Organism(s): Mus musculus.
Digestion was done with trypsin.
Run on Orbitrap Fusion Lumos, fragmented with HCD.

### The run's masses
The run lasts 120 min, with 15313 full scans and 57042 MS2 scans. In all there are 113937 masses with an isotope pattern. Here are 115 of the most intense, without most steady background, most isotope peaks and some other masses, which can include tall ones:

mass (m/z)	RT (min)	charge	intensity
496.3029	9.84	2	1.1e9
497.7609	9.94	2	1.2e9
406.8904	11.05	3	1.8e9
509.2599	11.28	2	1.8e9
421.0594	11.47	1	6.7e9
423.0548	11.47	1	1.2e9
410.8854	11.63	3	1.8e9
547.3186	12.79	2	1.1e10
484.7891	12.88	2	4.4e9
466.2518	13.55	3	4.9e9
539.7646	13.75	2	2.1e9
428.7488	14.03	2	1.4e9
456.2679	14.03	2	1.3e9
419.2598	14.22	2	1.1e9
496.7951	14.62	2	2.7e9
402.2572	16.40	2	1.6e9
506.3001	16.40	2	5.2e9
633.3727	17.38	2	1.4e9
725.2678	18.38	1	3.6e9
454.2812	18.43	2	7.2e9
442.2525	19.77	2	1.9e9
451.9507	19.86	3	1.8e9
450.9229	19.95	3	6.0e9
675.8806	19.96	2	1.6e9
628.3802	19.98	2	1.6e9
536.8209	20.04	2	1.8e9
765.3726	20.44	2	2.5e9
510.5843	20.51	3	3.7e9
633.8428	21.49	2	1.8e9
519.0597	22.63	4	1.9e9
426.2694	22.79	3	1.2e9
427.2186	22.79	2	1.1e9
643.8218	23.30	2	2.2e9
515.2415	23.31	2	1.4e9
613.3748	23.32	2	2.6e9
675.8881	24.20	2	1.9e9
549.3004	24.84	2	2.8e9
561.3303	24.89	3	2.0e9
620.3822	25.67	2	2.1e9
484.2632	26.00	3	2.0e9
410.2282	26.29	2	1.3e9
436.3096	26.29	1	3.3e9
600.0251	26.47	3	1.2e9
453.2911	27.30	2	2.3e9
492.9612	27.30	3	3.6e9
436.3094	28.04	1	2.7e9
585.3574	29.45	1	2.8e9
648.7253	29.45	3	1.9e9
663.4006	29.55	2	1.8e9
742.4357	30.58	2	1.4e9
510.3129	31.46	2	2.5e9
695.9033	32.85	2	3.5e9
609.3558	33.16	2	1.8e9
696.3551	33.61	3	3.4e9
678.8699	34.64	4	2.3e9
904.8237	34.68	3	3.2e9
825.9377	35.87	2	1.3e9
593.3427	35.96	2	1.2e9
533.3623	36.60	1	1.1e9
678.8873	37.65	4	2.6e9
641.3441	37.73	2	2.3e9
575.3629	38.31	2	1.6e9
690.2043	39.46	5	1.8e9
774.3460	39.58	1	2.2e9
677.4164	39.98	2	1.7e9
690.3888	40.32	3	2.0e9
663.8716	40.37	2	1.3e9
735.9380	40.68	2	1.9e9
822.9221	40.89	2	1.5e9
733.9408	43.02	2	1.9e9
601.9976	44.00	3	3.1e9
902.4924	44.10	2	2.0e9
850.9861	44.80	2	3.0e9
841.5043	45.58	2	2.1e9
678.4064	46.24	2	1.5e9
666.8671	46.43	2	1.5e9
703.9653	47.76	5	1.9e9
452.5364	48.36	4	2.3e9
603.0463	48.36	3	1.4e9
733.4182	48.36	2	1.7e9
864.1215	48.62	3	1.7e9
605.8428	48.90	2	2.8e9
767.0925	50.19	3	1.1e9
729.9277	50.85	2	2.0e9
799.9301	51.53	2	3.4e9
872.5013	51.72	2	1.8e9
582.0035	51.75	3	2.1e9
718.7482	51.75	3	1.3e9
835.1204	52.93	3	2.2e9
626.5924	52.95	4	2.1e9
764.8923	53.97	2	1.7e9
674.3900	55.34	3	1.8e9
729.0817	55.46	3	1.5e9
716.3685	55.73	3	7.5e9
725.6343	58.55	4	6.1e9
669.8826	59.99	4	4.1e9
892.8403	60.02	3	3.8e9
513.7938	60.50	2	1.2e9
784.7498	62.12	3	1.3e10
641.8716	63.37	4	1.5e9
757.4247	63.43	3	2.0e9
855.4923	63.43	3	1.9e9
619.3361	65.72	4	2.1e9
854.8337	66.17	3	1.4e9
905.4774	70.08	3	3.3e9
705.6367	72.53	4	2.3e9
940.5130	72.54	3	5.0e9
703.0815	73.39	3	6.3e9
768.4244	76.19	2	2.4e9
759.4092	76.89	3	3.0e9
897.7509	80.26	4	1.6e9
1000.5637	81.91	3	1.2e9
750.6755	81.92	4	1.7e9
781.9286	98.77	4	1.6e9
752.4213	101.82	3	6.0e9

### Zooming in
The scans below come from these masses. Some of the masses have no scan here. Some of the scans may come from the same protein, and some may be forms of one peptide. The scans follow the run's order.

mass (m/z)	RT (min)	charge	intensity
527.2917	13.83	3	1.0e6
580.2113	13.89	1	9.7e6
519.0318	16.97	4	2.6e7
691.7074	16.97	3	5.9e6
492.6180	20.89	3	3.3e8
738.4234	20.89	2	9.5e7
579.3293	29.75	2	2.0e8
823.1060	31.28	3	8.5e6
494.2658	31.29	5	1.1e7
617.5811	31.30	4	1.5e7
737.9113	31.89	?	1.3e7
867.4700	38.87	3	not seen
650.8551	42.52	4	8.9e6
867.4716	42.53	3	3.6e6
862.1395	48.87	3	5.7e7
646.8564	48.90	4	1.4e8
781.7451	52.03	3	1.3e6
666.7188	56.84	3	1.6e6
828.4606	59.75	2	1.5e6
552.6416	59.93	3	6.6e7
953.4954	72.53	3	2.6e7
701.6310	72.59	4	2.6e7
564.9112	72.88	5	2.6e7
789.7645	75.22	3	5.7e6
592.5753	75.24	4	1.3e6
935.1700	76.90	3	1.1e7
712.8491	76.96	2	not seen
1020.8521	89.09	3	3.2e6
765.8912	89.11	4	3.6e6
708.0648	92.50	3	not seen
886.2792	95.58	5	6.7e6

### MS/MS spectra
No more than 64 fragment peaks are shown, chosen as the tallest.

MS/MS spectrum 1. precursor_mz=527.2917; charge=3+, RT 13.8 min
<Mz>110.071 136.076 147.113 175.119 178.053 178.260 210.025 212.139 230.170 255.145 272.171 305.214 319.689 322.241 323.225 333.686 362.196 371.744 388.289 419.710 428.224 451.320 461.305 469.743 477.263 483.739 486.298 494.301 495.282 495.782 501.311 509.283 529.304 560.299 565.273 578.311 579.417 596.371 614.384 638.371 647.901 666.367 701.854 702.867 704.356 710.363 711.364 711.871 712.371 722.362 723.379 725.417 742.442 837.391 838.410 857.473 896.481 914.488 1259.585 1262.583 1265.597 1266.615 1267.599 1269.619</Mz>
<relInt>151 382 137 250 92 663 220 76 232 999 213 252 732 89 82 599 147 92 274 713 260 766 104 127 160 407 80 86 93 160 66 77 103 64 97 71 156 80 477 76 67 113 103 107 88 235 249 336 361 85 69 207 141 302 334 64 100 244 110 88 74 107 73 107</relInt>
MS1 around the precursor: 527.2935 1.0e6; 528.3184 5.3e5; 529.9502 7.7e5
Best hit: (+304.21)-H(+15.99)AHGDQYK(+304.21), 35% or anything else, 65%
Peak annotations: [(110.071, "immonium H"), (136.076, "immonium Y"), (305.214, "tag ion"), (333.686, "b3 2+"), (362.196, "b4 2+"), (419.710, "b5 2+"), (451.320, "y1"), (483.739, "b6 2+"), (501.311, "a2"), (529.304, "b2"), (565.273, "b7 2+"), (596.371, "y2-H2O"), (614.384, "y2"), (638.371, "a3"), (666.367, "b3"), (723.379, "b4"), (725.417, "y3-NH3"), (742.442, "y3"), (838.410, "b5"), (857.473, "y4"), (896.481, "y5-H2O"), (914.488, "y5")]

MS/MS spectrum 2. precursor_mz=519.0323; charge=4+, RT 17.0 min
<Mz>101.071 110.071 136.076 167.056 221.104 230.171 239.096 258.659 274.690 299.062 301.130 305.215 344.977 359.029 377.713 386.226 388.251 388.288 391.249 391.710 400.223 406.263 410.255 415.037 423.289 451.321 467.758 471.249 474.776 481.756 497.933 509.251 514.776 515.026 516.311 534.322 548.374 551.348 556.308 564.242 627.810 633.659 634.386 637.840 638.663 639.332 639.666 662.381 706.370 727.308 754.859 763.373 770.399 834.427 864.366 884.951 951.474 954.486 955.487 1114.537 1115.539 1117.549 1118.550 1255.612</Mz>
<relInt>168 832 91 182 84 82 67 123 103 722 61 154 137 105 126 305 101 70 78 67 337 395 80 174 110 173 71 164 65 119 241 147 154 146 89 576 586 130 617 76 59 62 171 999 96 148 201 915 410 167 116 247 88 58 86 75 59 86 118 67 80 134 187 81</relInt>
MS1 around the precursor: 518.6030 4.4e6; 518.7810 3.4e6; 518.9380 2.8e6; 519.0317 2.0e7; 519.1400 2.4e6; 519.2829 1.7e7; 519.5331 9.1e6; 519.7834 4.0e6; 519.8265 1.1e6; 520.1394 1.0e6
Best hit: (+304.21)-TQQHYYERDPK(+304.21), 99%
Peak annotations: [(101.071, "immonium Q"), (110.071, "immonium H"), (136.076, "immonium Y"), (274.690, "y2 2+"), (301.130, "HY internal"), (305.215, "tag ion"), (391.710, "b4-NH3 2+"), (400.223, "b4 2+"), (406.263, "b1"), (410.255, "y4 2+"), (451.321, "y1"), (471.249, "y8 3+"), (474.776, "y5 2+"), (481.756, "b5 2+"), (509.251, "b9 3+"), (514.776, "p-NH3 4+"), (515.026, "p-NH3 4+ 13C"), (516.311, "b2-H2O"), (534.322, "b2"), (548.374, "y2"), (556.308, "y6 2+"), (564.242, "YERD internal"), (627.810, "b7 2+"), (634.386, "a3"), (637.840, "y7 2+"), (662.381, "b3"), (706.370, "y8 2+"), (754.859, "b9-NH3 2+"), (763.373, "b9 2+"), (770.399, "y9 2+"), (834.427, "y10 2+")]

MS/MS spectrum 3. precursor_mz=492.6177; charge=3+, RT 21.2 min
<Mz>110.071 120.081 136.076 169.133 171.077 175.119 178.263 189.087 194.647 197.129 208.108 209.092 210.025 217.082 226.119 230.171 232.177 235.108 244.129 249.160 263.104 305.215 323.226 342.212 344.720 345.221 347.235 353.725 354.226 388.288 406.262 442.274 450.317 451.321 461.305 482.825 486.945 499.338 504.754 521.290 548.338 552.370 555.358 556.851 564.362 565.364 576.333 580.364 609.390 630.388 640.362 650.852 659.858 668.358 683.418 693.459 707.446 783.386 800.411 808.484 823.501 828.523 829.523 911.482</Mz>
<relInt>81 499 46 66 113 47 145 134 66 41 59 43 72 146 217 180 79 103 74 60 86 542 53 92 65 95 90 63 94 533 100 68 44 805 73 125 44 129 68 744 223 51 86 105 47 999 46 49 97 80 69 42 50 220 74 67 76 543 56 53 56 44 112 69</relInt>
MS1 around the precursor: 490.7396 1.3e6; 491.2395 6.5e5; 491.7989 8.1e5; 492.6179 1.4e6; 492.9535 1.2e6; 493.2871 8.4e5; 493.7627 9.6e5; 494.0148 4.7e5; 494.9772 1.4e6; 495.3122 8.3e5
Best hit: TDFDK(+304.21)NK(+304.21), 99%
Peak annotations: [(120.081, "immonium F"), (189.087, "a2"), (217.082, "b2"), (305.215, "tag ion"), (451.321, "y1"), (486.945, "p-NH3 3+"), (499.338, "y3 2+"), (504.754, "b6-NH3 2+"), (548.338, "y2-NH3"), (556.851, "y4 2+"), (565.364, "y2"), (630.388, "y5 2+"), (911.482, "b5")]

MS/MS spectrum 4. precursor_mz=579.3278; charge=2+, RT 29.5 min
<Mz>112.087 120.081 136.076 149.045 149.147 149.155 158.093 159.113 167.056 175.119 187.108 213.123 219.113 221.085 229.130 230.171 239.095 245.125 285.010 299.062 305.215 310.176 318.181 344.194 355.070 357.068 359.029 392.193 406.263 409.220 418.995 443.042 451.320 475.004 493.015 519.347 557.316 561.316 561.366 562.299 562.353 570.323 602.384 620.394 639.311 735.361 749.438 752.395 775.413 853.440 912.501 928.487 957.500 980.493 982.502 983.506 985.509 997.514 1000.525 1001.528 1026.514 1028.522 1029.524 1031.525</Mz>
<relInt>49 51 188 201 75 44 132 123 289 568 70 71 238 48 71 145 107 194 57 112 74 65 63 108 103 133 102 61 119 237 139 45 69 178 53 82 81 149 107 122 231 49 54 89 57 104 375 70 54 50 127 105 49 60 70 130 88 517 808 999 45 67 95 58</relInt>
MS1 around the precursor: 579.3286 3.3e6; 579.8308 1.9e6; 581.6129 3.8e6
Best hit: (+304.21)-TITEYAR, 99%
Peak annotations: [(112.087, "immonium R-NH3"), (136.076, "immonium Y"), (158.093, "y1-NH3"), (175.119, "y1"), (229.130, "y2-NH3"), (305.215, "tag ion"), (392.193, "y3-NH3"), (406.263, "b1"), (409.220, "y3"), (519.347, "b2"), (570.323, "p-H2O 2+"), (602.384, "b3-H2O"), (620.394, "b3"), (639.311, "y5"), (735.361, "y6-NH3"), (749.438, "b4"), (752.395, "y6"), (912.501, "b5")]

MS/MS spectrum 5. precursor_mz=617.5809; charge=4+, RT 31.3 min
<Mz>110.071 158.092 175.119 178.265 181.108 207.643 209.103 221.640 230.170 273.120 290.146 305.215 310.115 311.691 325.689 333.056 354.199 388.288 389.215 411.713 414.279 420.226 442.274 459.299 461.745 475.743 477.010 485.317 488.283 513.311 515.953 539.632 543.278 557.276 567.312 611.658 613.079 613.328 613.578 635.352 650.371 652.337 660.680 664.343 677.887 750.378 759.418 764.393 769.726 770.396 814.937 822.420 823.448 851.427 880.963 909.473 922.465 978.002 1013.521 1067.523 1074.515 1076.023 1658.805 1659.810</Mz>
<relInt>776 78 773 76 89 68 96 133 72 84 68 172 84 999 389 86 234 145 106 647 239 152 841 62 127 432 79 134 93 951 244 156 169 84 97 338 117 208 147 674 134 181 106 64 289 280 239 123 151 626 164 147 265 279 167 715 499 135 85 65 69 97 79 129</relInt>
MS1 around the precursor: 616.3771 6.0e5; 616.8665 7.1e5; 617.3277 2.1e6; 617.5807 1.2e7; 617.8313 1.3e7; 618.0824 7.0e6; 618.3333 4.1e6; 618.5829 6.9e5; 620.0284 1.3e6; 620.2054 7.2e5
Best hit: (+304.21)-HAHGDQYK(+304.21)ATDFVVDR, 99%
Peak annotations: [(110.071, "immonium H"), (158.092, "y1-NH3"), (175.119, "y1"), (181.108, "AH-CO internal"), (209.103, "AH internal"), (221.640, "b1 2+"), (273.120, "y2-NH3"), (290.146, "y2"), (305.215, "tag ion"), (310.115, "HGD internal"), (325.689, "b3 2+"), (354.199, "b4 2+"), (389.215, "y3"), (411.713, "b5 2+"), (414.279, "a1"), (442.274, "b1"), (475.743, "b6 2+"), (485.317, "a2"), (488.283, "y4"), (513.311, "b2"), (515.953, "b8 3+"), (539.632, "b9 3+"), (557.276, "b7 2+"), (611.658, "b11 3+"), (613.079, "p-H2O 4+"), (613.328, "p-NH3 4+"), (613.578, "p-NH3 4+ 13C"), (635.352, "y5"), (650.371, "b3"), (652.337, "y14 3+"), (660.680, "b12 3+"), (677.887, "y9 2+"), (750.378, "y6"), (759.418, "y10 2+"), (814.937, "y11-NH3 2+"), (822.420, "b5"), (823.448, "y11 2+"), (851.427, "y7"), (880.963, "y12 2+"), (909.473, "y13 2+"), (922.465, "y8"), (978.002, "y14 2+"), (1013.521, "y15 2+")]

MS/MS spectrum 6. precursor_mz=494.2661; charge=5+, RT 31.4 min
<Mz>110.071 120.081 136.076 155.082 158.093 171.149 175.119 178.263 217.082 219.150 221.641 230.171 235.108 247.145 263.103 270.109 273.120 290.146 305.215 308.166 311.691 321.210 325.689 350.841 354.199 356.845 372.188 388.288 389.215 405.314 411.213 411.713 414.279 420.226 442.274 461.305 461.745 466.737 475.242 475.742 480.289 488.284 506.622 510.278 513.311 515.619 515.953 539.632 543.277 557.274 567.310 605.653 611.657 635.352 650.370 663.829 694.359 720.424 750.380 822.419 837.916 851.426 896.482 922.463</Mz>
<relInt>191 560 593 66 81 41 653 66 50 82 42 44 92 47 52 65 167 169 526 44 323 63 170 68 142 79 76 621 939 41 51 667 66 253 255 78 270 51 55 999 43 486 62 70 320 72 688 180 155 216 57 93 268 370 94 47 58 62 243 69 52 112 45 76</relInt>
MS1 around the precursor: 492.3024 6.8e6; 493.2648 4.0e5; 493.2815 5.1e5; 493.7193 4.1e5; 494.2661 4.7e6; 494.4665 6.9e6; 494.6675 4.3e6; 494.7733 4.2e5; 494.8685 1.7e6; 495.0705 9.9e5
Same neutral mass as scan 5, at another charge and at about the same time. Shared peaks include that scan's y1, y2, y3, y4, y5, y6, y7 and y8.
Best hit: (+304.21)-HAHGDQYK(+304.21)ATDFVVDR, 99%
Peak annotations: [(110.071, "immonium H"), (120.081, "immonium F"), (136.076, "immonium Y"), (158.093, "y1-NH3"), (175.119, "y1"), (217.082, "TD internal"), (219.150, "FV-CO internal"), (221.641, "b1 2+"), (235.108, "DF-CO internal"), (247.145, "FV internal"), (263.103, "DF internal"), (273.120, "y2-NH3"), (290.146, "y2"), (305.215, "tag ion"), (325.689, "b3 2+"), (354.199, "b4 2+"), (372.188, "y3-NH3"), (389.215, "y3"), (411.713, "b5 2+"), (414.279, "a1"), (442.274, "b1"), (466.737, "b6-H2O 2+"), (475.742, "b6 2+"), (488.284, "y4"), (513.311, "b2"), (515.953, "b8 3+"), (539.632, "b9 3+"), (557.274, "b7 2+"), (611.657, "b11 3+"), (635.352, "y5"), (650.370, "b3"), (720.424, "K(+304.21)ATD internal"), (750.380, "y6"), (822.419, "b5"), (851.426, "y7"), (922.463, "y8")]

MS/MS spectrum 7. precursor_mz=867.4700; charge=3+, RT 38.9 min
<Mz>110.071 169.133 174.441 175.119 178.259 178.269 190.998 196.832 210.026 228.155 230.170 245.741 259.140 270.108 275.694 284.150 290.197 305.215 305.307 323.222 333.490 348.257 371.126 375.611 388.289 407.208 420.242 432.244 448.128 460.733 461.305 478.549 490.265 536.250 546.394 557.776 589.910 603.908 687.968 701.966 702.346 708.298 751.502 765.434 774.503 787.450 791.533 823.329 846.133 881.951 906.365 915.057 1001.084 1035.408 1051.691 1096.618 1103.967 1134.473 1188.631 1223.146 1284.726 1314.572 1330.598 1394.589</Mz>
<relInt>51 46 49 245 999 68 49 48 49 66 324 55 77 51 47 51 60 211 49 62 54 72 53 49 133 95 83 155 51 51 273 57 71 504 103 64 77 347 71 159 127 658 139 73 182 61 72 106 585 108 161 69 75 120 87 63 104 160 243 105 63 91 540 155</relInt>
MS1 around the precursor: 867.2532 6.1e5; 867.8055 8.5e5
Best hit: IK(+304.21)VEK(+304.21)PVVEM(+15.99)DGDEMTR, 99%
Peak annotations: [(175.119, "y1"), (259.140, "y2-NH3"), (305.215, "tag ion"), (407.208, "y3"), (536.250, "y4"), (546.394, "b2"), (603.908, "b5 2+"), (701.966, "b7 2+"), (708.298, "y6"), (751.502, "b8 2+"), (774.503, "b4"), (823.329, "y7"), (846.133, "p-CH4SO 3+"), (906.365, "y8-CH4SO"), (1035.408, "y9-CH4SO"), (1134.473, "y10-CH4SO"), (1330.598, "y12-CH4SO"), (1394.589, "y12")]

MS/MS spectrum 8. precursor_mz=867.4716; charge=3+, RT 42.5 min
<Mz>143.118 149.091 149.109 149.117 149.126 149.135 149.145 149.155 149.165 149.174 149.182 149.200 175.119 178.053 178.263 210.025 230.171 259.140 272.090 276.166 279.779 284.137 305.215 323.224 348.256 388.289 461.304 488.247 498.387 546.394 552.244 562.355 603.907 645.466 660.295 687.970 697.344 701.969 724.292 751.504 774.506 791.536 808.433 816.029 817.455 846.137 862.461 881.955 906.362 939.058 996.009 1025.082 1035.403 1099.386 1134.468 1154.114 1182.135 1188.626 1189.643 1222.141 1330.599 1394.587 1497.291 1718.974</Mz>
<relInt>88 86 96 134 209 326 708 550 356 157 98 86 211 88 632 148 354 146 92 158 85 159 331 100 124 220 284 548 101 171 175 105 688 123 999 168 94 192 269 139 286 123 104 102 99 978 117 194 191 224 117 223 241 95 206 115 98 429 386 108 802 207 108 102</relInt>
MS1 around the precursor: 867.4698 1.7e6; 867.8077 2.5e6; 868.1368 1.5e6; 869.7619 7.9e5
The same precursor as scan 7, but 4 min later. A modification may sit on another residue here, which would move the fragments between the two sites. Recurring here: scan 7's b2, b4, b5 2+, b7 2+, b8 2+, y1 and y12.
Best hit: IK(+304.21)VEK(+304.21)PVVEMDGDEM(+15.99)TR, 99%
Peak annotations: [(175.119, "y1"), (259.140, "y2-NH3"), (276.166, "y2"), (305.215, "tag ion"), (488.247, "y4-CH4SO"), (546.394, "b2"), (552.244, "y4"), (603.907, "b5 2+"), (645.466, "b3"), (660.295, "y6-CH4SO"), (701.969, "b7 2+"), (724.292, "y6"), (751.504, "b8 2+"), (774.506, "b4"), (816.029, "b9 2+"), (846.137, "p-CH4SO 3+"), (906.362, "y8-CH4SO"), (939.058, "b11 2+"), (1025.082, "b13 2+"), (1035.403, "y9-CH4SO"), (1134.468, "y10-CH4SO"), (1154.114, "b15-H2O 2+"), (1330.599, "y12-CH4SO"), (1394.587, "y12")]

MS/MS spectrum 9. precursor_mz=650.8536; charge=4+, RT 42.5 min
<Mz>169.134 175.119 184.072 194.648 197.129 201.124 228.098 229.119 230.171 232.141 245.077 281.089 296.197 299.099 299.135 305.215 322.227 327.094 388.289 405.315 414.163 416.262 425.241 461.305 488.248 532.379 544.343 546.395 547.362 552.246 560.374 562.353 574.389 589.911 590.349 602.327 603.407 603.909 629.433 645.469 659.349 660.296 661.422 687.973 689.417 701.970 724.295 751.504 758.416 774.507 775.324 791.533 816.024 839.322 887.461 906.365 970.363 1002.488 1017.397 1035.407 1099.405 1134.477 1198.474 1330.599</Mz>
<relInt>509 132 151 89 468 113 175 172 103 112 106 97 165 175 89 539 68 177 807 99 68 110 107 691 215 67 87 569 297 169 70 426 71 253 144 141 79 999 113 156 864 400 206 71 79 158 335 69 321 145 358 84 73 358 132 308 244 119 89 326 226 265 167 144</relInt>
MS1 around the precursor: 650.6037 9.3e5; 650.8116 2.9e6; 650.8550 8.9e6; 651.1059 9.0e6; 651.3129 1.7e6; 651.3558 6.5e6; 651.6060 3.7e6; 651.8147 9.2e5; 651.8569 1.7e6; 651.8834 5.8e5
The same neutral mass as scan 7, at another charge, but 4 min later. A modification may sit on another residue here, which would move the fragments between the two sites. The peaks in common include that scan's b2, b4, b5 2+, b7 2+, b8 2+ and y1.
Best hit: IK(+304.21)VEK(+304.21)PVVEMDGDEM(+15.99)TR, 99%
Peak annotations: [(175.119, "y1"), (296.197, "PVV internal"), (305.215, "tag ion"), (425.241, "PVVE internal"), (488.248, "y4-CH4SO"), (546.395, "b2"), (552.246, "y4"), (603.909, "b5 2+"), (629.433, "K(+304.21)PV internal"), (645.469, "b3"), (660.296, "y6-CH4SO"), (661.422, "K(+304.21)VE internal"), (701.970, "b7 2+"), (724.295, "y6"), (751.504, "b8 2+"), (774.507, "b4"), (775.324, "y7-CH4SO"), (816.024, "b9 2+"), (839.322, "y7"), (906.365, "y8-CH4SO"), (970.363, "y8"), (1035.407, "y9-CH4SO"), (1099.405, "y9"), (1134.477, "y10-CH4SO"), (1198.474, "y10"), (1330.599, "y12-CH4SO")]

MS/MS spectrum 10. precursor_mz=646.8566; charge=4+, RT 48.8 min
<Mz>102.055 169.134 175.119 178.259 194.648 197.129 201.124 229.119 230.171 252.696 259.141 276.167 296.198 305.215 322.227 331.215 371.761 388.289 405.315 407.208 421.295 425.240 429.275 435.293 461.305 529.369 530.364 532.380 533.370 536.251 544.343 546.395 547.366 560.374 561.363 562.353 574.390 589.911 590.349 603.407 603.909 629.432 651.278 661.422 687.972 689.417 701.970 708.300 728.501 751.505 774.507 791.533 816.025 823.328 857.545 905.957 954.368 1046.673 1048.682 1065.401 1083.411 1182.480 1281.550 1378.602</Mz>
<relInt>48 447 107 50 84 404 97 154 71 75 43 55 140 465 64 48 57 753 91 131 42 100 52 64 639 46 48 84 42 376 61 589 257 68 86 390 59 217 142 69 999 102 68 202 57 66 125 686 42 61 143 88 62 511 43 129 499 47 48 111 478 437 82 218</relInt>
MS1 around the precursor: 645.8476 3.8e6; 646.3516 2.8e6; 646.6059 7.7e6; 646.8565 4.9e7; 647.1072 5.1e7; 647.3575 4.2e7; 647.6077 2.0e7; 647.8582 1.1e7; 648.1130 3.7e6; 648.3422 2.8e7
Against scan 9, this peptide measures about 15.99 Da lighter. The peaks in common include scan 9's b2, b4, b5 2+, b7 2+, b8 2+, b9 2+ and y1. Shifted by that mass: scan 9's y4 to 536.251, y6 to 708.300, y7 to 823.328, y8 to 954.368, y9 to 1083.411.
Best hit: IK(+304.21)VEK(+304.21)PVVEMDGDEMTR, 99%
Peak annotations: [(102.055, "immonium E"), (169.134, "PV-CO internal"), (175.119, "y1"), (197.129, "PV internal"), (201.124, "VE-CO internal"), (229.119, "VE internal"), (259.141, "y2-NH3"), (276.167, "y2"), (296.198, "PVV internal"), (305.215, "tag ion"), (407.208, "y3"), (425.240, "PVVE internal"), (435.293, "b6 3+"), (529.369, "b2-NH3"), (530.364, "K(+304.21)P internal"), (532.380, "K(+304.21)V internal"), (536.251, "y4"), (544.343, "EK(+304.21)-H2O internal"), (546.395, "b2"), (562.353, "EK(+304.21) internal"), (603.909, "b5 2+"), (629.432, "K(+304.21)PV internal"), (651.278, "y5"), (661.422, "K(+304.21)VE internal"), (701.970, "b7 2+"), (708.300, "y6"), (728.501, "K(+304.21)PVV internal"), (751.505, "b8 2+"), (774.507, "b4"), (816.025, "b9 2+"), (823.328, "y7"), (905.957, "y13 2+"), (954.368, "y8"), (1065.401, "y9-H2O"), (1083.411, "y9"), (1182.480, "y10"), (1281.550, "y11"), (1378.602, "y12")]

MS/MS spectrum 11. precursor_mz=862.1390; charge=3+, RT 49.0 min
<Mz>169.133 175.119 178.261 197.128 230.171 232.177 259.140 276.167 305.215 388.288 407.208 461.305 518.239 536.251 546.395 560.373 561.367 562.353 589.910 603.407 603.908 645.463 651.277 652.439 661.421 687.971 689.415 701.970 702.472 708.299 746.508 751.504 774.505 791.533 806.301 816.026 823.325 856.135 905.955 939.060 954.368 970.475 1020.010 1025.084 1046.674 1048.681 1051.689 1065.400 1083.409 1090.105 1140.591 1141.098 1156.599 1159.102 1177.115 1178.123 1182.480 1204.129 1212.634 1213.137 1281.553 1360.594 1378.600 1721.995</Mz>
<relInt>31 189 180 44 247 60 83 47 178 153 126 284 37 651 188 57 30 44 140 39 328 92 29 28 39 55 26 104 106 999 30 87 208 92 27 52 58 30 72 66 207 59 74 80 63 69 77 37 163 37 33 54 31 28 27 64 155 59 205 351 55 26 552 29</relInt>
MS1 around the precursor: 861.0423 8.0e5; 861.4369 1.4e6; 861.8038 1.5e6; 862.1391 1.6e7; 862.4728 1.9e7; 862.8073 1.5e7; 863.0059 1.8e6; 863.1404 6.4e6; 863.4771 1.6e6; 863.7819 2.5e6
Same neutral mass as scan 10, at another charge and at about the same time. The peaks in common include scan 10's y6, y7, y8, y9, y10, y11, y12 and y13 2+.
Best hit: IK(+304.21)VEK(+304.21)PVVEMDGDEMTR, 99%
Peak annotations: [(169.133, "PV-CO internal"), (175.119, "y1"), (197.128, "PV internal"), (259.140, "y2-NH3"), (276.167, "y2"), (305.215, "tag ion"), (407.208, "y3"), (518.239, "y4-H2O"), (536.251, "y4"), (546.395, "b2"), (562.353, "EK(+304.21) internal"), (603.908, "b5 2+"), (645.463, "b3"), (651.277, "y5"), (652.439, "b6 2+"), (661.421, "K(+304.21)VE internal"), (701.970, "b7 2+"), (702.472, "b7 2+ 13C"), (708.299, "y6"), (746.508, "a4"), (751.504, "b8 2+"), (774.505, "b4"), (806.301, "y7-NH3"), (816.026, "b9 2+"), (823.325, "y7"), (856.135, "p-H2O 3+"), (905.955, "y13 2+"), (939.060, "b11 2+"), (954.368, "y8"), (970.475, "y14 2+"), (1020.010, "y15 2+"), (1025.084, "b13 2+"), (1065.400, "y9-H2O"), (1083.409, "y9"), (1182.480, "y10"), (1281.553, "y11"), (1360.594, "y12-H2O"), (1378.600, "y12")]

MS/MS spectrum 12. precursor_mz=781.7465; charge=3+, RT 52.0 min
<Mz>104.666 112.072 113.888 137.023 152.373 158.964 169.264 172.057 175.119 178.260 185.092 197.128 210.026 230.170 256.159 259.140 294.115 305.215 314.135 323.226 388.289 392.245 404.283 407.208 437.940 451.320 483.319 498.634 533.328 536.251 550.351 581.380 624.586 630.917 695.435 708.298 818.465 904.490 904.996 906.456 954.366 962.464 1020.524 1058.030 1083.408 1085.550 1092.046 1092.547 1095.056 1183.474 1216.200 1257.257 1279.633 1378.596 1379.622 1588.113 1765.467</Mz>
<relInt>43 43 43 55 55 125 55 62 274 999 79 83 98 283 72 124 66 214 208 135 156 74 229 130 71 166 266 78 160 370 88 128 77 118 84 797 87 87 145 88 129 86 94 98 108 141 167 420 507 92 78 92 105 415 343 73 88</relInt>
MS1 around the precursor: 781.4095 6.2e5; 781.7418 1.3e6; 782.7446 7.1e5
Compared with scan 11, the neutral mass is about 241.18 Da lighter. The peaks in common include scan 11's y1, y3, y4, y6, y8, y9 and y12. Moved by the same mass, divided by the ion's charge: that scan's b3 to 404.283 (b1 here), b4 to 533.328 (b2 here), b5 2+ to 483.319 (b3 2+ here), b7 2+ to 581.380 (b5 2+ here), b8 2+ to 630.917 (b6 2+ here).
Best hit: (+304.21)-VEK(+304.21)PVVEMDGDEMTR, 99%
Peak annotations: [(175.119, "y1"), (259.140, "y2-NH3"), (305.215, "tag ion"), (404.283, "b1"), (407.208, "y3"), (483.319, "b3 2+"), (533.328, "b2"), (536.251, "y4"), (581.380, "b5 2+"), (630.917, "b6 2+"), (695.435, "b7 2+"), (708.298, "y6"), (818.465, "b9 2+"), (904.490, "b11 2+"), (904.996, "b11 2+ 13C"), (954.366, "y8"), (1083.408, "y9"), (1378.596, "y12")]

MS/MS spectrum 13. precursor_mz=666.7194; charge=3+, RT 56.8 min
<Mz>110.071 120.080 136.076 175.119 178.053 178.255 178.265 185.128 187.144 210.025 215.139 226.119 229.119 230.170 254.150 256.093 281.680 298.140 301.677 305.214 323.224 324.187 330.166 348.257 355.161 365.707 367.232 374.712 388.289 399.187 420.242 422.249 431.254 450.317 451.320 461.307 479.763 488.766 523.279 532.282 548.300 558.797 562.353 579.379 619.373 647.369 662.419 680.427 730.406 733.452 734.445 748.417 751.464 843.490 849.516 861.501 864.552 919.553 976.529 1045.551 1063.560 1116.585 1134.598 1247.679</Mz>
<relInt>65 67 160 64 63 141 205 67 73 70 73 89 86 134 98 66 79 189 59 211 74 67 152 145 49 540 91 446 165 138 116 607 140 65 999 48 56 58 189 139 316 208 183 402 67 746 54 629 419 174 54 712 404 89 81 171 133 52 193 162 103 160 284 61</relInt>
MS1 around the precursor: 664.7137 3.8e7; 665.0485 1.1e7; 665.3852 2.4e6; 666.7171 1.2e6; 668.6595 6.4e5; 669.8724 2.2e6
Best hit: (+304.21)-DQVTIDSALATQK(+304.21), 99%
Peak annotations: [(185.128, "AL internal"), (187.144, "TI-CO internal"), (215.139, "TI internal"), (229.119, "ID internal"), (281.680, "y2-NH3 2+"), (305.214, "tag ion"), (330.166, "TID internal"), (367.232, "y4-H2O 2+"), (420.242, "b1"), (451.320, "y1"), (548.300, "b2"), (562.353, "y2-NH3"), (579.379, "y2"), (619.373, "a3"), (647.369, "b3"), (662.419, "y3-H2O"), (680.427, "y3"), (730.406, "b4-H2O"), (733.452, "y4-H2O"), (734.445, "y4-NH3"), (748.417, "b4"), (751.464, "y4"), (843.490, "b5-H2O"), (861.501, "b5"), (864.552, "y5"), (976.529, "b6"), (1045.551, "b7-H2O"), (1063.560, "b7"), (1116.585, "b8-H2O"), (1134.598, "b8"), (1247.679, "b9")]

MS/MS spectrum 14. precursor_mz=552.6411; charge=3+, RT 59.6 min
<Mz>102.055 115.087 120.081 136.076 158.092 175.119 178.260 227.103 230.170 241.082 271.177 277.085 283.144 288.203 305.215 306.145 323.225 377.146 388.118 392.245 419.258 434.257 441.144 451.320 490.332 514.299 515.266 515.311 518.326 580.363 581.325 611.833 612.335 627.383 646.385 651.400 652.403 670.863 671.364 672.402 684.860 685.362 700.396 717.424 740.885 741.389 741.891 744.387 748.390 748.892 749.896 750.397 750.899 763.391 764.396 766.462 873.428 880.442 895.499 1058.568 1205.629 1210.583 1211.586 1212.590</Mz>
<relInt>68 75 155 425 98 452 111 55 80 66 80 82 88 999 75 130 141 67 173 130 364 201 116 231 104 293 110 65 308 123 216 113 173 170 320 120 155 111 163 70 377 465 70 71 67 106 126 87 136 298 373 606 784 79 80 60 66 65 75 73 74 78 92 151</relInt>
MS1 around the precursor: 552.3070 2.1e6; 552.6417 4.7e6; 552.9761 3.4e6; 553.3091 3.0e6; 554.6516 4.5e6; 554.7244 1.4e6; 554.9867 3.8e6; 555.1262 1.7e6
Best hit: (+304.21)-EFYERLPELR, 99%
Peak annotations: [(102.055, "immonium E"), (120.081, "immonium F"), (136.076, "immonium Y"), (158.092, "y1-NH3"), (175.119, "y1"), (271.177, "y2-NH3"), (288.203, "y2"), (305.215, "tag ion"), (392.245, "y6 2+"), (434.257, "b1"), (514.299, "y4"), (515.266, "b5 2+"), (581.325, "b2"), (611.833, "y9 2+"), (627.383, "y5"), (684.860, "b8 2+"), (685.362, "b8 2+ 13C"), (744.387, "b3"), (766.462, "y6-NH3"), (873.428, "b4"), (895.499, "y7-NH3"), (1058.568, "y8-NH3"), (1205.629, "y9-NH3")]

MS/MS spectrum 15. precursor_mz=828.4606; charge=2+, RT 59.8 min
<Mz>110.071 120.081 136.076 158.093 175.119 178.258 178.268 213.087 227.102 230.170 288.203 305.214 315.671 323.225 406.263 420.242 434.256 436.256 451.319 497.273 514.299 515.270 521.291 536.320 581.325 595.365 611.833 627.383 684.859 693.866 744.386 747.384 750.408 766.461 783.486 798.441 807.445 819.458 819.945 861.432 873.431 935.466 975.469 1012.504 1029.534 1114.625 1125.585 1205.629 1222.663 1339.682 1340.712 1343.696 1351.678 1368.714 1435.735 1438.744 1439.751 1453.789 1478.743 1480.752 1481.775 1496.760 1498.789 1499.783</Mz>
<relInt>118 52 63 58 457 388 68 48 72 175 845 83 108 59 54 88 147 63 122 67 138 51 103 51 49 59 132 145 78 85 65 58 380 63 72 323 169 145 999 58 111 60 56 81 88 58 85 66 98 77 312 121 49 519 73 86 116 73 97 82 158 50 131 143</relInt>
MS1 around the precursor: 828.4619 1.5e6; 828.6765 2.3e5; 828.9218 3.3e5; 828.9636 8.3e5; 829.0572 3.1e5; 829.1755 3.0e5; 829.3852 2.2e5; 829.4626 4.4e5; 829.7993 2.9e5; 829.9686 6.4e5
The same neutral mass as scan 14, at another charge and at about the same time. Shared peaks include scan 14's b4, b5 2+, b8 2+, y1, y2, y4, y5 and y9 2+.
Best hit: (+304.21)-EFYERLPELR, 99%
Peak annotations: [(120.081, "immonium F"), (136.076, "immonium Y"), (158.093, "y1-NH3"), (175.119, "y1"), (227.102, "PE internal"), (288.203, "y2"), (305.214, "tag ion"), (406.263, "a1"), (434.256, "b1"), (497.273, "y4-NH3"), (514.299, "y4"), (515.270, "b5 2+"), (581.325, "b2"), (611.833, "y9 2+"), (627.383, "y5"), (684.859, "b8 2+"), (744.386, "b3"), (766.461, "y6-NH3"), (783.486, "y6"), (819.458, "p-H2O 2+"), (819.945, "p-NH3 2+"), (873.431, "b4"), (1012.504, "b5-NH3"), (1029.534, "b5"), (1125.585, "b6-NH3"), (1205.629, "y9-NH3"), (1222.663, "y9"), (1340.712, "a8"), (1351.678, "b8-NH3"), (1368.714, "b8")]

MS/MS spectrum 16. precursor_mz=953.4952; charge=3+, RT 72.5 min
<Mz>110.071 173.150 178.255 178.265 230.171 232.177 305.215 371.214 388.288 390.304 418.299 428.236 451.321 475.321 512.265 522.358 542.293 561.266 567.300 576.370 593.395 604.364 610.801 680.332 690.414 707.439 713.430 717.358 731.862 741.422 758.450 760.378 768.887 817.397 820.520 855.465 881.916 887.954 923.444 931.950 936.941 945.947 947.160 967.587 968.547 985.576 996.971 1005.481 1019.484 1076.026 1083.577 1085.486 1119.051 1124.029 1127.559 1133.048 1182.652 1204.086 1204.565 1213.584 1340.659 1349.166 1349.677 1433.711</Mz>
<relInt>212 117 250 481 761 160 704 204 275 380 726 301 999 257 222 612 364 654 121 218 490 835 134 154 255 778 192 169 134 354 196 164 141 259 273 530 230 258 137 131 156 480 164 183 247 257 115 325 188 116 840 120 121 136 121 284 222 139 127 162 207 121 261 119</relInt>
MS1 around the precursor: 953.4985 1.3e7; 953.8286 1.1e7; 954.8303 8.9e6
Best hit: (+304.21)-LGEHNINVLEGNEQFVNSAK(+304.21) + a calcium ion in place of two protons (+37.947 Da) (site open), 40% or anything else, 60%
Peak annotations: [(110.071, "immonium H"), (305.215, "tag ion"), (371.214, "b4 2+"), (390.304, "a1"), (418.299, "b1"), (428.236, "b5 2+"), (451.321, "y1"), (475.321, "b2"), (522.358, "y2"), (576.370, "a3"), (604.364, "b3"), (713.430, "a4"), (741.422, "b4"), (855.465, "b5"), (936.941, "b14-NH3 2+"), (968.547, "b6"), (1119.051, "y17-H2O 2+")]

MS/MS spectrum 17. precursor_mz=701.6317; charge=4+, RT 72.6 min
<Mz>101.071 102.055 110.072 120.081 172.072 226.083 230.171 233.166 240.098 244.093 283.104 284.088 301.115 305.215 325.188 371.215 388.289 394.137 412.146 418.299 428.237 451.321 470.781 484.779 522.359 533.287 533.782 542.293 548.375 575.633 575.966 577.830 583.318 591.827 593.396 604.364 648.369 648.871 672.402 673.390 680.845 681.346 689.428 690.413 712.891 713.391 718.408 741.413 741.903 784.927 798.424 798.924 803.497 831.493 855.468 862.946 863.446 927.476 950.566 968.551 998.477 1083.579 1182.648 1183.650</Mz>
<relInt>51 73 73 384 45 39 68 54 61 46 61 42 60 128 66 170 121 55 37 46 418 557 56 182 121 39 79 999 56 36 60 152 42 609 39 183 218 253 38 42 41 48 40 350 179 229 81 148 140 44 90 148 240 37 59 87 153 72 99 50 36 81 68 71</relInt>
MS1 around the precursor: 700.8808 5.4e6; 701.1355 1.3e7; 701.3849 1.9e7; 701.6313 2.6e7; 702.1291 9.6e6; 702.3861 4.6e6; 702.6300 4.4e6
Best hit: (+304.21)-LGEHNIN(-17.03)VLEGNEQFVNSAK(+304.21), 30% or anything else, 70%
Peak annotations: [(101.071, "immonium Q"), (102.055, "immonium E"), (110.072, "immonium H"), (120.081, "immonium F"), (283.104, "EGN-H2O internal"), (301.115, "EGN internal"), (305.215, "tag ion"), (371.215, "b4 2+"), (418.299, "b1"), (428.237, "b5 2+"), (451.321, "y1"), (484.779, "b6 2+"), (522.359, "y2"), (533.287, "b7 2+"), (604.364, "b3"), (855.468, "b5"), (968.551, "b6")]

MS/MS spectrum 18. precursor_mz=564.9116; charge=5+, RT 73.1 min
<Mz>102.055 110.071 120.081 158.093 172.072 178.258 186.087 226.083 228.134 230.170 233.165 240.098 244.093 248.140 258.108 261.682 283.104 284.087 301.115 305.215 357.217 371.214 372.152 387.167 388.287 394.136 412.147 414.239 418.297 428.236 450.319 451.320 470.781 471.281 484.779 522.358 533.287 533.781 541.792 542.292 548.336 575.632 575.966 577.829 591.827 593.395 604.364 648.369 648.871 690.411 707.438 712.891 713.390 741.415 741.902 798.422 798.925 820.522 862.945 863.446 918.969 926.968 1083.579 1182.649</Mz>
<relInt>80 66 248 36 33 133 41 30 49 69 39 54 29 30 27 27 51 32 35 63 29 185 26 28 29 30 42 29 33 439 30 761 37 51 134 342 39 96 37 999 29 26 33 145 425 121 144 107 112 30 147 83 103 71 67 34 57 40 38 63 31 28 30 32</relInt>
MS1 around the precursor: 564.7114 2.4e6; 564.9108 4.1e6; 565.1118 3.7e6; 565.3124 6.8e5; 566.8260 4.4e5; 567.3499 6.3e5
Best hit: (+304.21)-LGEHNIDVLEGNEQFINAAK(+304.21) with an M+1 precursor, 90%
Peak annotations: [(102.055, "immonium E"), (110.071, "immonium H"), (120.081, "immonium F"), (158.093, "NA-CO internal"), (172.072, "GN internal"), (186.087, "NA internal"), (226.083, "NE-H2O internal"), (228.134, "NI internal"), (240.098, "EQ-H2O internal"), (244.093, "NE internal"), (258.108, "EQ internal"), (261.682, "y2 2+"), (283.104, "EGN-H2O internal"), (301.115, "EGN internal"), (305.215, "tag ion"), (371.214, "b4 2+"), (372.152, "NEQ internal"), (418.297, "b1"), (428.236, "b5 2+"), (451.320, "y1"), (484.779, "b6 2+"), (522.358, "y2"), (533.287, "b7-H2O 2+"), (533.781, "b7-NH3 2+"), (542.292, "b7 2+"), (591.827, "b8 2+"), (593.395, "y3"), (604.364, "b3"), (648.369, "b9 2+"), (648.871, "b9 2+ 13C"), (690.411, "y4-NH3"), (707.438, "y4"), (712.891, "b10 2+"), (713.390, "b10 2+ 13C"), (741.415, "b4"), (798.422, "b12 2+"), (798.925, "b12 2+ 13C"), (820.522, "y5"), (862.945, "b13 2+"), (863.446, "b13 2+ 13C"), (926.968, "b14 2+"), (1083.579, "b7"), (1182.649, "b8")]

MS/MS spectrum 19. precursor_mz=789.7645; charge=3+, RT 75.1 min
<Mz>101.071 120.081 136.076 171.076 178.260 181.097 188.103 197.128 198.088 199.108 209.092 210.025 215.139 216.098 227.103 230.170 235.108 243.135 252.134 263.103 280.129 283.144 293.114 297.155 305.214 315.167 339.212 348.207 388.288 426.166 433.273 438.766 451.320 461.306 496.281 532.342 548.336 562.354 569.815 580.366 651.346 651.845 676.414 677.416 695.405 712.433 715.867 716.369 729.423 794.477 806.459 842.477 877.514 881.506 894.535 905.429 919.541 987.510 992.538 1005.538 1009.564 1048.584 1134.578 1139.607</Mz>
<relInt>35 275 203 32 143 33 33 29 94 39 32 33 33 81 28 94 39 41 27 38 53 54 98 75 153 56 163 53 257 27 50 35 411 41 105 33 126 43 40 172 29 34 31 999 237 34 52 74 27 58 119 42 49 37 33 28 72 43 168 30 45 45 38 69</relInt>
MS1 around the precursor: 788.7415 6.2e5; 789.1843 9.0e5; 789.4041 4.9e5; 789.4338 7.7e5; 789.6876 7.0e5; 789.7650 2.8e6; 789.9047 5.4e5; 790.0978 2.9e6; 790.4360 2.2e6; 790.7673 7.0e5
Best hit: QSVFK(+304.21)DFYELEPEK(+304.21), 99%
Peak annotations: [(101.071, "a1"), (120.081, "immonium F"), (136.076, "immonium Y"), (188.103, "a2"), (198.088, "b2-H2O"), (199.108, "EP-CO internal"), (209.092, "EP-H2O internal"), (215.139, "EL-CO internal"), (216.098, "b2"), (227.103, "EP internal"), (235.108, "DF-CO internal"), (243.135, "EL internal"), (263.103, "DF internal"), (293.114, "YE internal"), (297.155, "b3-H2O"), (305.214, "tag ion"), (315.167, "b3"), (339.212, "y3 2+"), (426.166, "DFY internal"), (438.766, "b5-H2O 2+"), (451.320, "y1"), (496.281, "b6-H2O 2+"), (548.336, "K(+304.21)D internal"), (562.354, "y2-H2O"), (569.815, "b7-H2O 2+"), (580.366, "y2"), (651.346, "b8-H2O 2+"), (651.845, "b8-NH3 2+"), (677.416, "y3"), (695.405, "FK(+304.21)D internal"), (715.867, "b9-H2O 2+"), (716.369, "b9-H2O 2+ 13C"), (794.477, "VFK(+304.21)D internal"), (806.459, "y4"), (842.477, "FK(+304.21)DF internal"), (877.514, "b5-NH3"), (894.535, "b5"), (919.541, "y5"), (992.538, "b6-NH3"), (1009.564, "b6"), (1048.584, "y6"), (1139.607, "b7-NH3")]

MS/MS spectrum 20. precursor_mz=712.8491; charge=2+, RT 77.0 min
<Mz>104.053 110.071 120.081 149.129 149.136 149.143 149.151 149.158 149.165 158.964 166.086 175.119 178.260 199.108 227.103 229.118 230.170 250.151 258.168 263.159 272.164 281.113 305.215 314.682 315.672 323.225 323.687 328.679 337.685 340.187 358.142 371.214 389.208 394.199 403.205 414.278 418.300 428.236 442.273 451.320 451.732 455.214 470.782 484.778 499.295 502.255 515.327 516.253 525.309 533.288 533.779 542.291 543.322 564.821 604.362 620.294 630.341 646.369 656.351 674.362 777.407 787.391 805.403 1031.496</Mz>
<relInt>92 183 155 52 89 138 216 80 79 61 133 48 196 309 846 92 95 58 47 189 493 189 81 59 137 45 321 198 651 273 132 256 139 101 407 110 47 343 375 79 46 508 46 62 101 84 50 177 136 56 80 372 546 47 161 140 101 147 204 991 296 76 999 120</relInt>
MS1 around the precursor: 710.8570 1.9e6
Best hit: (+304.21)-HTMMPELDF, 99%
Peak annotations: [(104.053, "immonium M"), (110.071, "immonium H"), (120.081, "immonium F"), (166.086, "y1"), (199.108, "PE-CO internal"), (227.103, "PE internal"), (229.118, "LD internal"), (281.113, "y2"), (305.215, "tag ion"), (340.187, "PEL internal"), (358.142, "MPE internal"), (394.199, "y3"), (403.205, "b4 2+"), (414.278, "a1"), (442.273, "b1"), (451.732, "b5 2+"), (455.214, "PELD internal"), (515.327, "a2"), (516.253, "b6 2+"), (525.309, "b2-H2O"), (543.322, "b2"), (620.294, "y5"), (646.369, "a3"), (656.351, "b3-H2O"), (674.362, "b3"), (777.407, "a4"), (787.391, "b4-H2O"), (805.403, "b4"), (1031.496, "b6")]

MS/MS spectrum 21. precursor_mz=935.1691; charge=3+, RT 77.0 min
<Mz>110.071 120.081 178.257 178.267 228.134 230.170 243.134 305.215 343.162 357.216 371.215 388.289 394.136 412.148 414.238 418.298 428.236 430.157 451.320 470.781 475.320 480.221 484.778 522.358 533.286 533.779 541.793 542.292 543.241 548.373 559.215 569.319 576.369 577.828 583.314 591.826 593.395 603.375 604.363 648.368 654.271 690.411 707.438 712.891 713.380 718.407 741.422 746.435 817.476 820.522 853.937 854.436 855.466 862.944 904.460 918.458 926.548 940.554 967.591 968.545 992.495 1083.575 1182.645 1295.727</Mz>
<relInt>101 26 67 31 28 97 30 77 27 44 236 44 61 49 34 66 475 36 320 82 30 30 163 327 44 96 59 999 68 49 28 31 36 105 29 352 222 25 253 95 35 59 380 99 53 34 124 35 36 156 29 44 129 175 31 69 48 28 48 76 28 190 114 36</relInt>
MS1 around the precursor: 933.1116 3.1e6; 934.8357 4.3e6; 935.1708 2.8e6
Best hit: (+304.21)-LGEHNIN(-17.03)VLEGNEQFVNSAK(+304.21), 55% or (+304.21)-LGEHNINVLEGN(-17.03)EQFVNSAK(+304.21), 15% or anything else, 30%
These differ only in where the modification sits.
Peak annotations, taking the likeliest candidate: [(110.071, "immonium H"), (120.081, "immonium F"), (305.215, "tag ion"), (371.215, "b4 2+"), (418.298, "b1"), (428.236, "b5 2+"), (430.157, "EGNE internal"), (451.320, "y1"), (475.320, "b2"), (484.778, "b6 2+"), (522.358, "y2"), (533.286, "b7 2+"), (576.369, "a3"), (604.363, "b3"), (741.422, "b4"), (853.937, "b13 2+"), (854.436, "b13 2+ 13C"), (855.466, "b5"), (940.554, "a6"), (968.545, "b6")]

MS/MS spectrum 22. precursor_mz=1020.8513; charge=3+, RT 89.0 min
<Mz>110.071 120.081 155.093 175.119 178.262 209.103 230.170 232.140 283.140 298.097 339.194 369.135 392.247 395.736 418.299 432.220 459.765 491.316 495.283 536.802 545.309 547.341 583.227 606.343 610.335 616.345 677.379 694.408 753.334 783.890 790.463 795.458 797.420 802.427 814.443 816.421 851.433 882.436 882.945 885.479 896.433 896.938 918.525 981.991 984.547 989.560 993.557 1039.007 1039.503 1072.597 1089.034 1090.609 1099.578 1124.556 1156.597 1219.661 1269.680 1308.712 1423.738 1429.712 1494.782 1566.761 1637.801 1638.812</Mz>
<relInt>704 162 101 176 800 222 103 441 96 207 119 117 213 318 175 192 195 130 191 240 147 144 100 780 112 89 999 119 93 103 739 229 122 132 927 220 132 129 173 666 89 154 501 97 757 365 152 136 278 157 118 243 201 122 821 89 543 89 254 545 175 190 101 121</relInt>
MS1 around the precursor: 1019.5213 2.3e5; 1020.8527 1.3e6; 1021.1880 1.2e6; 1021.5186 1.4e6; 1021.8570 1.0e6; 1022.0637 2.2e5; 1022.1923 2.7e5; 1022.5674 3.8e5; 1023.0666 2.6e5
Best hit: (+304.21)-SVDALQATFADAHC(+57.02)LGDVAPTALAEGR, 99%
Peak annotations: [(110.071, "immonium H"), (120.081, "immonium F"), (175.119, "y1"), (209.103, "AH internal"), (232.140, "y2"), (298.097, "HC(+57.02) internal"), (369.135, "AHC(+57.02) internal"), (392.247, "b1"), (432.220, "y4"), (491.316, "b2"), (545.309, "y5"), (606.343, "b3"), (616.345, "y6"), (677.379, "b4"), (783.890, "y15 2+"), (790.463, "b5"), (797.420, "y8-NH3"), (814.443, "y8"), (816.421, "b13 2+"), (885.479, "y9"), (896.433, "b14 2+"), (896.938, "b14 2+ 13C"), (918.525, "b6"), (984.547, "y10"), (989.560, "b7"), (1039.007, "b17 2+"), (1039.503, "b17 2+ 13C"), (1072.597, "b8-H2O"), (1090.609, "b8"), (1099.578, "y11"), (1156.597, "y12"), (1219.661, "b9-H2O"), (1269.680, "y13"), (1308.712, "b10"), (1423.738, "b11"), (1429.712, "y14"), (1494.782, "b12"), (1566.761, "y15"), (1637.801, "y16"), (1638.812, "y16 13C")]

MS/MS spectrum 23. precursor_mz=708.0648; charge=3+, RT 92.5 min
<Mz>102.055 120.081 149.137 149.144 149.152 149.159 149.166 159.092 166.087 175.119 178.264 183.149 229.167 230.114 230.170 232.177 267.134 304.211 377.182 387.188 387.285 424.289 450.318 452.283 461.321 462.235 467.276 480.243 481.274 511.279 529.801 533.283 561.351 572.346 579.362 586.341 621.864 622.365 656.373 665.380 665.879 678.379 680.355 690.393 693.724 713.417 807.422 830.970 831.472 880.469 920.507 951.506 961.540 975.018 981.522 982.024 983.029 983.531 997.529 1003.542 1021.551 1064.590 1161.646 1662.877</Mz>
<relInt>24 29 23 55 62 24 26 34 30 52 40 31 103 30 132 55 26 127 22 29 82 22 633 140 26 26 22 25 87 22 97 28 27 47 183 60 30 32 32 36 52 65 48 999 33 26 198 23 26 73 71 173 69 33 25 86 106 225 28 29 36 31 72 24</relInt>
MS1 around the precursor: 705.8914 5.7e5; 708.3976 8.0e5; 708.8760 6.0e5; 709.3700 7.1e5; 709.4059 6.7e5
Best hit: (+304.21)-RPTSTNPIASIFAWTR, 99%
Peak annotations: [(120.081, "immonium F"), (159.092, "immonium W"), (175.119, "y1"), (461.321, "b1"), (481.274, "b6 2+"), (529.801, "b7 2+"), (533.283, "y4"), (586.341, "b8 2+"), (621.864, "b9 2+"), (622.365, "b9 2+ 13C"), (656.373, "b10-H2O 2+"), (665.380, "b10 2+"), (665.879, "b10 2+ 13C"), (680.355, "y5"), (830.970, "b13 2+"), (831.472, "b13 2+ 13C"), (880.469, "y7"), (951.506, "y8"), (961.540, "b6"), (1064.590, "y9"), (1161.646, "y10")]

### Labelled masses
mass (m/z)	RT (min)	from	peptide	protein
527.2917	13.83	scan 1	(+304.21)-H(+15.99)AHGDQYK(+304.21) (only a guess)	Idh2, if the peptide is right
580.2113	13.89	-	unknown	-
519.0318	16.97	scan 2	(+304.21)-TQQHYYERDPK(+304.21)	Pygb
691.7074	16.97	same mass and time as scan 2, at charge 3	(+304.21)-TQQHYYERDPK(+304.21)	Pygb
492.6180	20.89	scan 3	TDFDK(+304.21)NK(+304.21)	Idh2
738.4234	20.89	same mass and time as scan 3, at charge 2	TDFDK(+304.21)NK(+304.21)	Idh2
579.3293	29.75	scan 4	(+304.21)-TITEYAR	Pygb
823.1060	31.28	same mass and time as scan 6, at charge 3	(+304.21)-HAHGDQYK(+304.21)ATDFVVDR	Idh2
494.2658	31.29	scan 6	(+304.21)-HAHGDQYK(+304.21)ATDFVVDR	Idh2
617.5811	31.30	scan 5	(+304.21)-HAHGDQYK(+304.21)ATDFVVDR	Idh2
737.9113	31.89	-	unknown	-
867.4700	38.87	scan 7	IK(+304.21)VEK(+304.21)PVVEM(+15.99)DGDEMTR	Idh2
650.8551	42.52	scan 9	IK(+304.21)VEK(+304.21)PVVEMDGDEM(+15.99)TR	Idh2
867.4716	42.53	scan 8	IK(+304.21)VEK(+304.21)PVVEMDGDEM(+15.99)TR	Idh2
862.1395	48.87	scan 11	IK(+304.21)VEK(+304.21)PVVEMDGDEMTR	Idh2
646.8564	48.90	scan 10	IK(+304.21)VEK(+304.21)PVVEMDGDEMTR	Idh2
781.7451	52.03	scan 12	(+304.21)-VEK(+304.21)PVVEMDGDEMTR	Idh2
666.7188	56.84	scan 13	(+304.21)-DQVTIDSALATQK(+304.21)	Idh2
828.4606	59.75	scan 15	(+304.21)-EFYERLPELR	Pygb
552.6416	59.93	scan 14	(+304.21)-EFYERLPELR	Pygb
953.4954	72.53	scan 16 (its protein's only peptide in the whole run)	(+304.21)-LGEHNINVLEGNEQFVNSAK(+304.21) + a calcium ion in place of two protons (+37.947 Da) (site open) (only a guess)	Try4 (or a close relative), if the peptide is right (rests on one peptide)
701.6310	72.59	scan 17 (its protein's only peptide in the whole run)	(+304.21)-LGEHNIN(-17.03)VLEGNEQFVNSAK(+304.21) (only a guess)	Try4 (or a close relative), if the peptide is right (rests on one peptide)
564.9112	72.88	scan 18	(+304.21)-LGEHNIDVLEGNEQFINAAK(+304.21) with an M+1 precursor	Trypsin (P00761) of Sus scrofa, a contaminant
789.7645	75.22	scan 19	QSVFK(+304.21)DFYELEPEK(+304.21)	Pygb
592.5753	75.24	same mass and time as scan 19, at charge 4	QSVFK(+304.21)DFYELEPEK(+304.21)	Pygb
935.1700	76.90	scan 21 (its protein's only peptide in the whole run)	(+304.21)-LGEHNIN(-17.03)VLEGNEQFVNSAK(+304.21) (uncertain)	Try4 (or a close relative), if the peptide is right (rests on one peptide)
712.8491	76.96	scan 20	(+304.21)-HTMMPELDF	Plin5
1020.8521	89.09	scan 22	(+304.21)-SVDALQATFADAHC(+57.02)LGDVAPTALAEGR	Plin5
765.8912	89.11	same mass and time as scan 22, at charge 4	(+304.21)-SVDALQATFADAHC(+57.02)LGDVAPTALAEGR	Plin5
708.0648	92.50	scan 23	(+304.21)-RPTSTNPIASIFAWTR	Idh2
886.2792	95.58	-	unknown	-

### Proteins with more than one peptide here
- Scans 2, 4, 14, 15 and 19: 4 peptides of Glycogen phosphorylase, brain form (Pygb, Q8CI94). These scans cover residues 71-81, 466-479, 731-740 and 817-823 of its 843 residues.
- Scans 3, 5, 6, 7, 8, 9, 10, 11, 12, 13 and 23: 6 peptides of Isocitrate dehydrogenase [NADP], mitochondrial (Idh2, P54071). These scans cover residues 44-60, 94-106, 173-188, 276-282 and 362-377 of its 452 residues. Scan 1 may belong here too.
- Scans 20 and 22: 2 peptides of Perilipin-5 (Plin5, Q8BVZ1). These scans cover residues 337-363 and 455-463 of its 463 residues.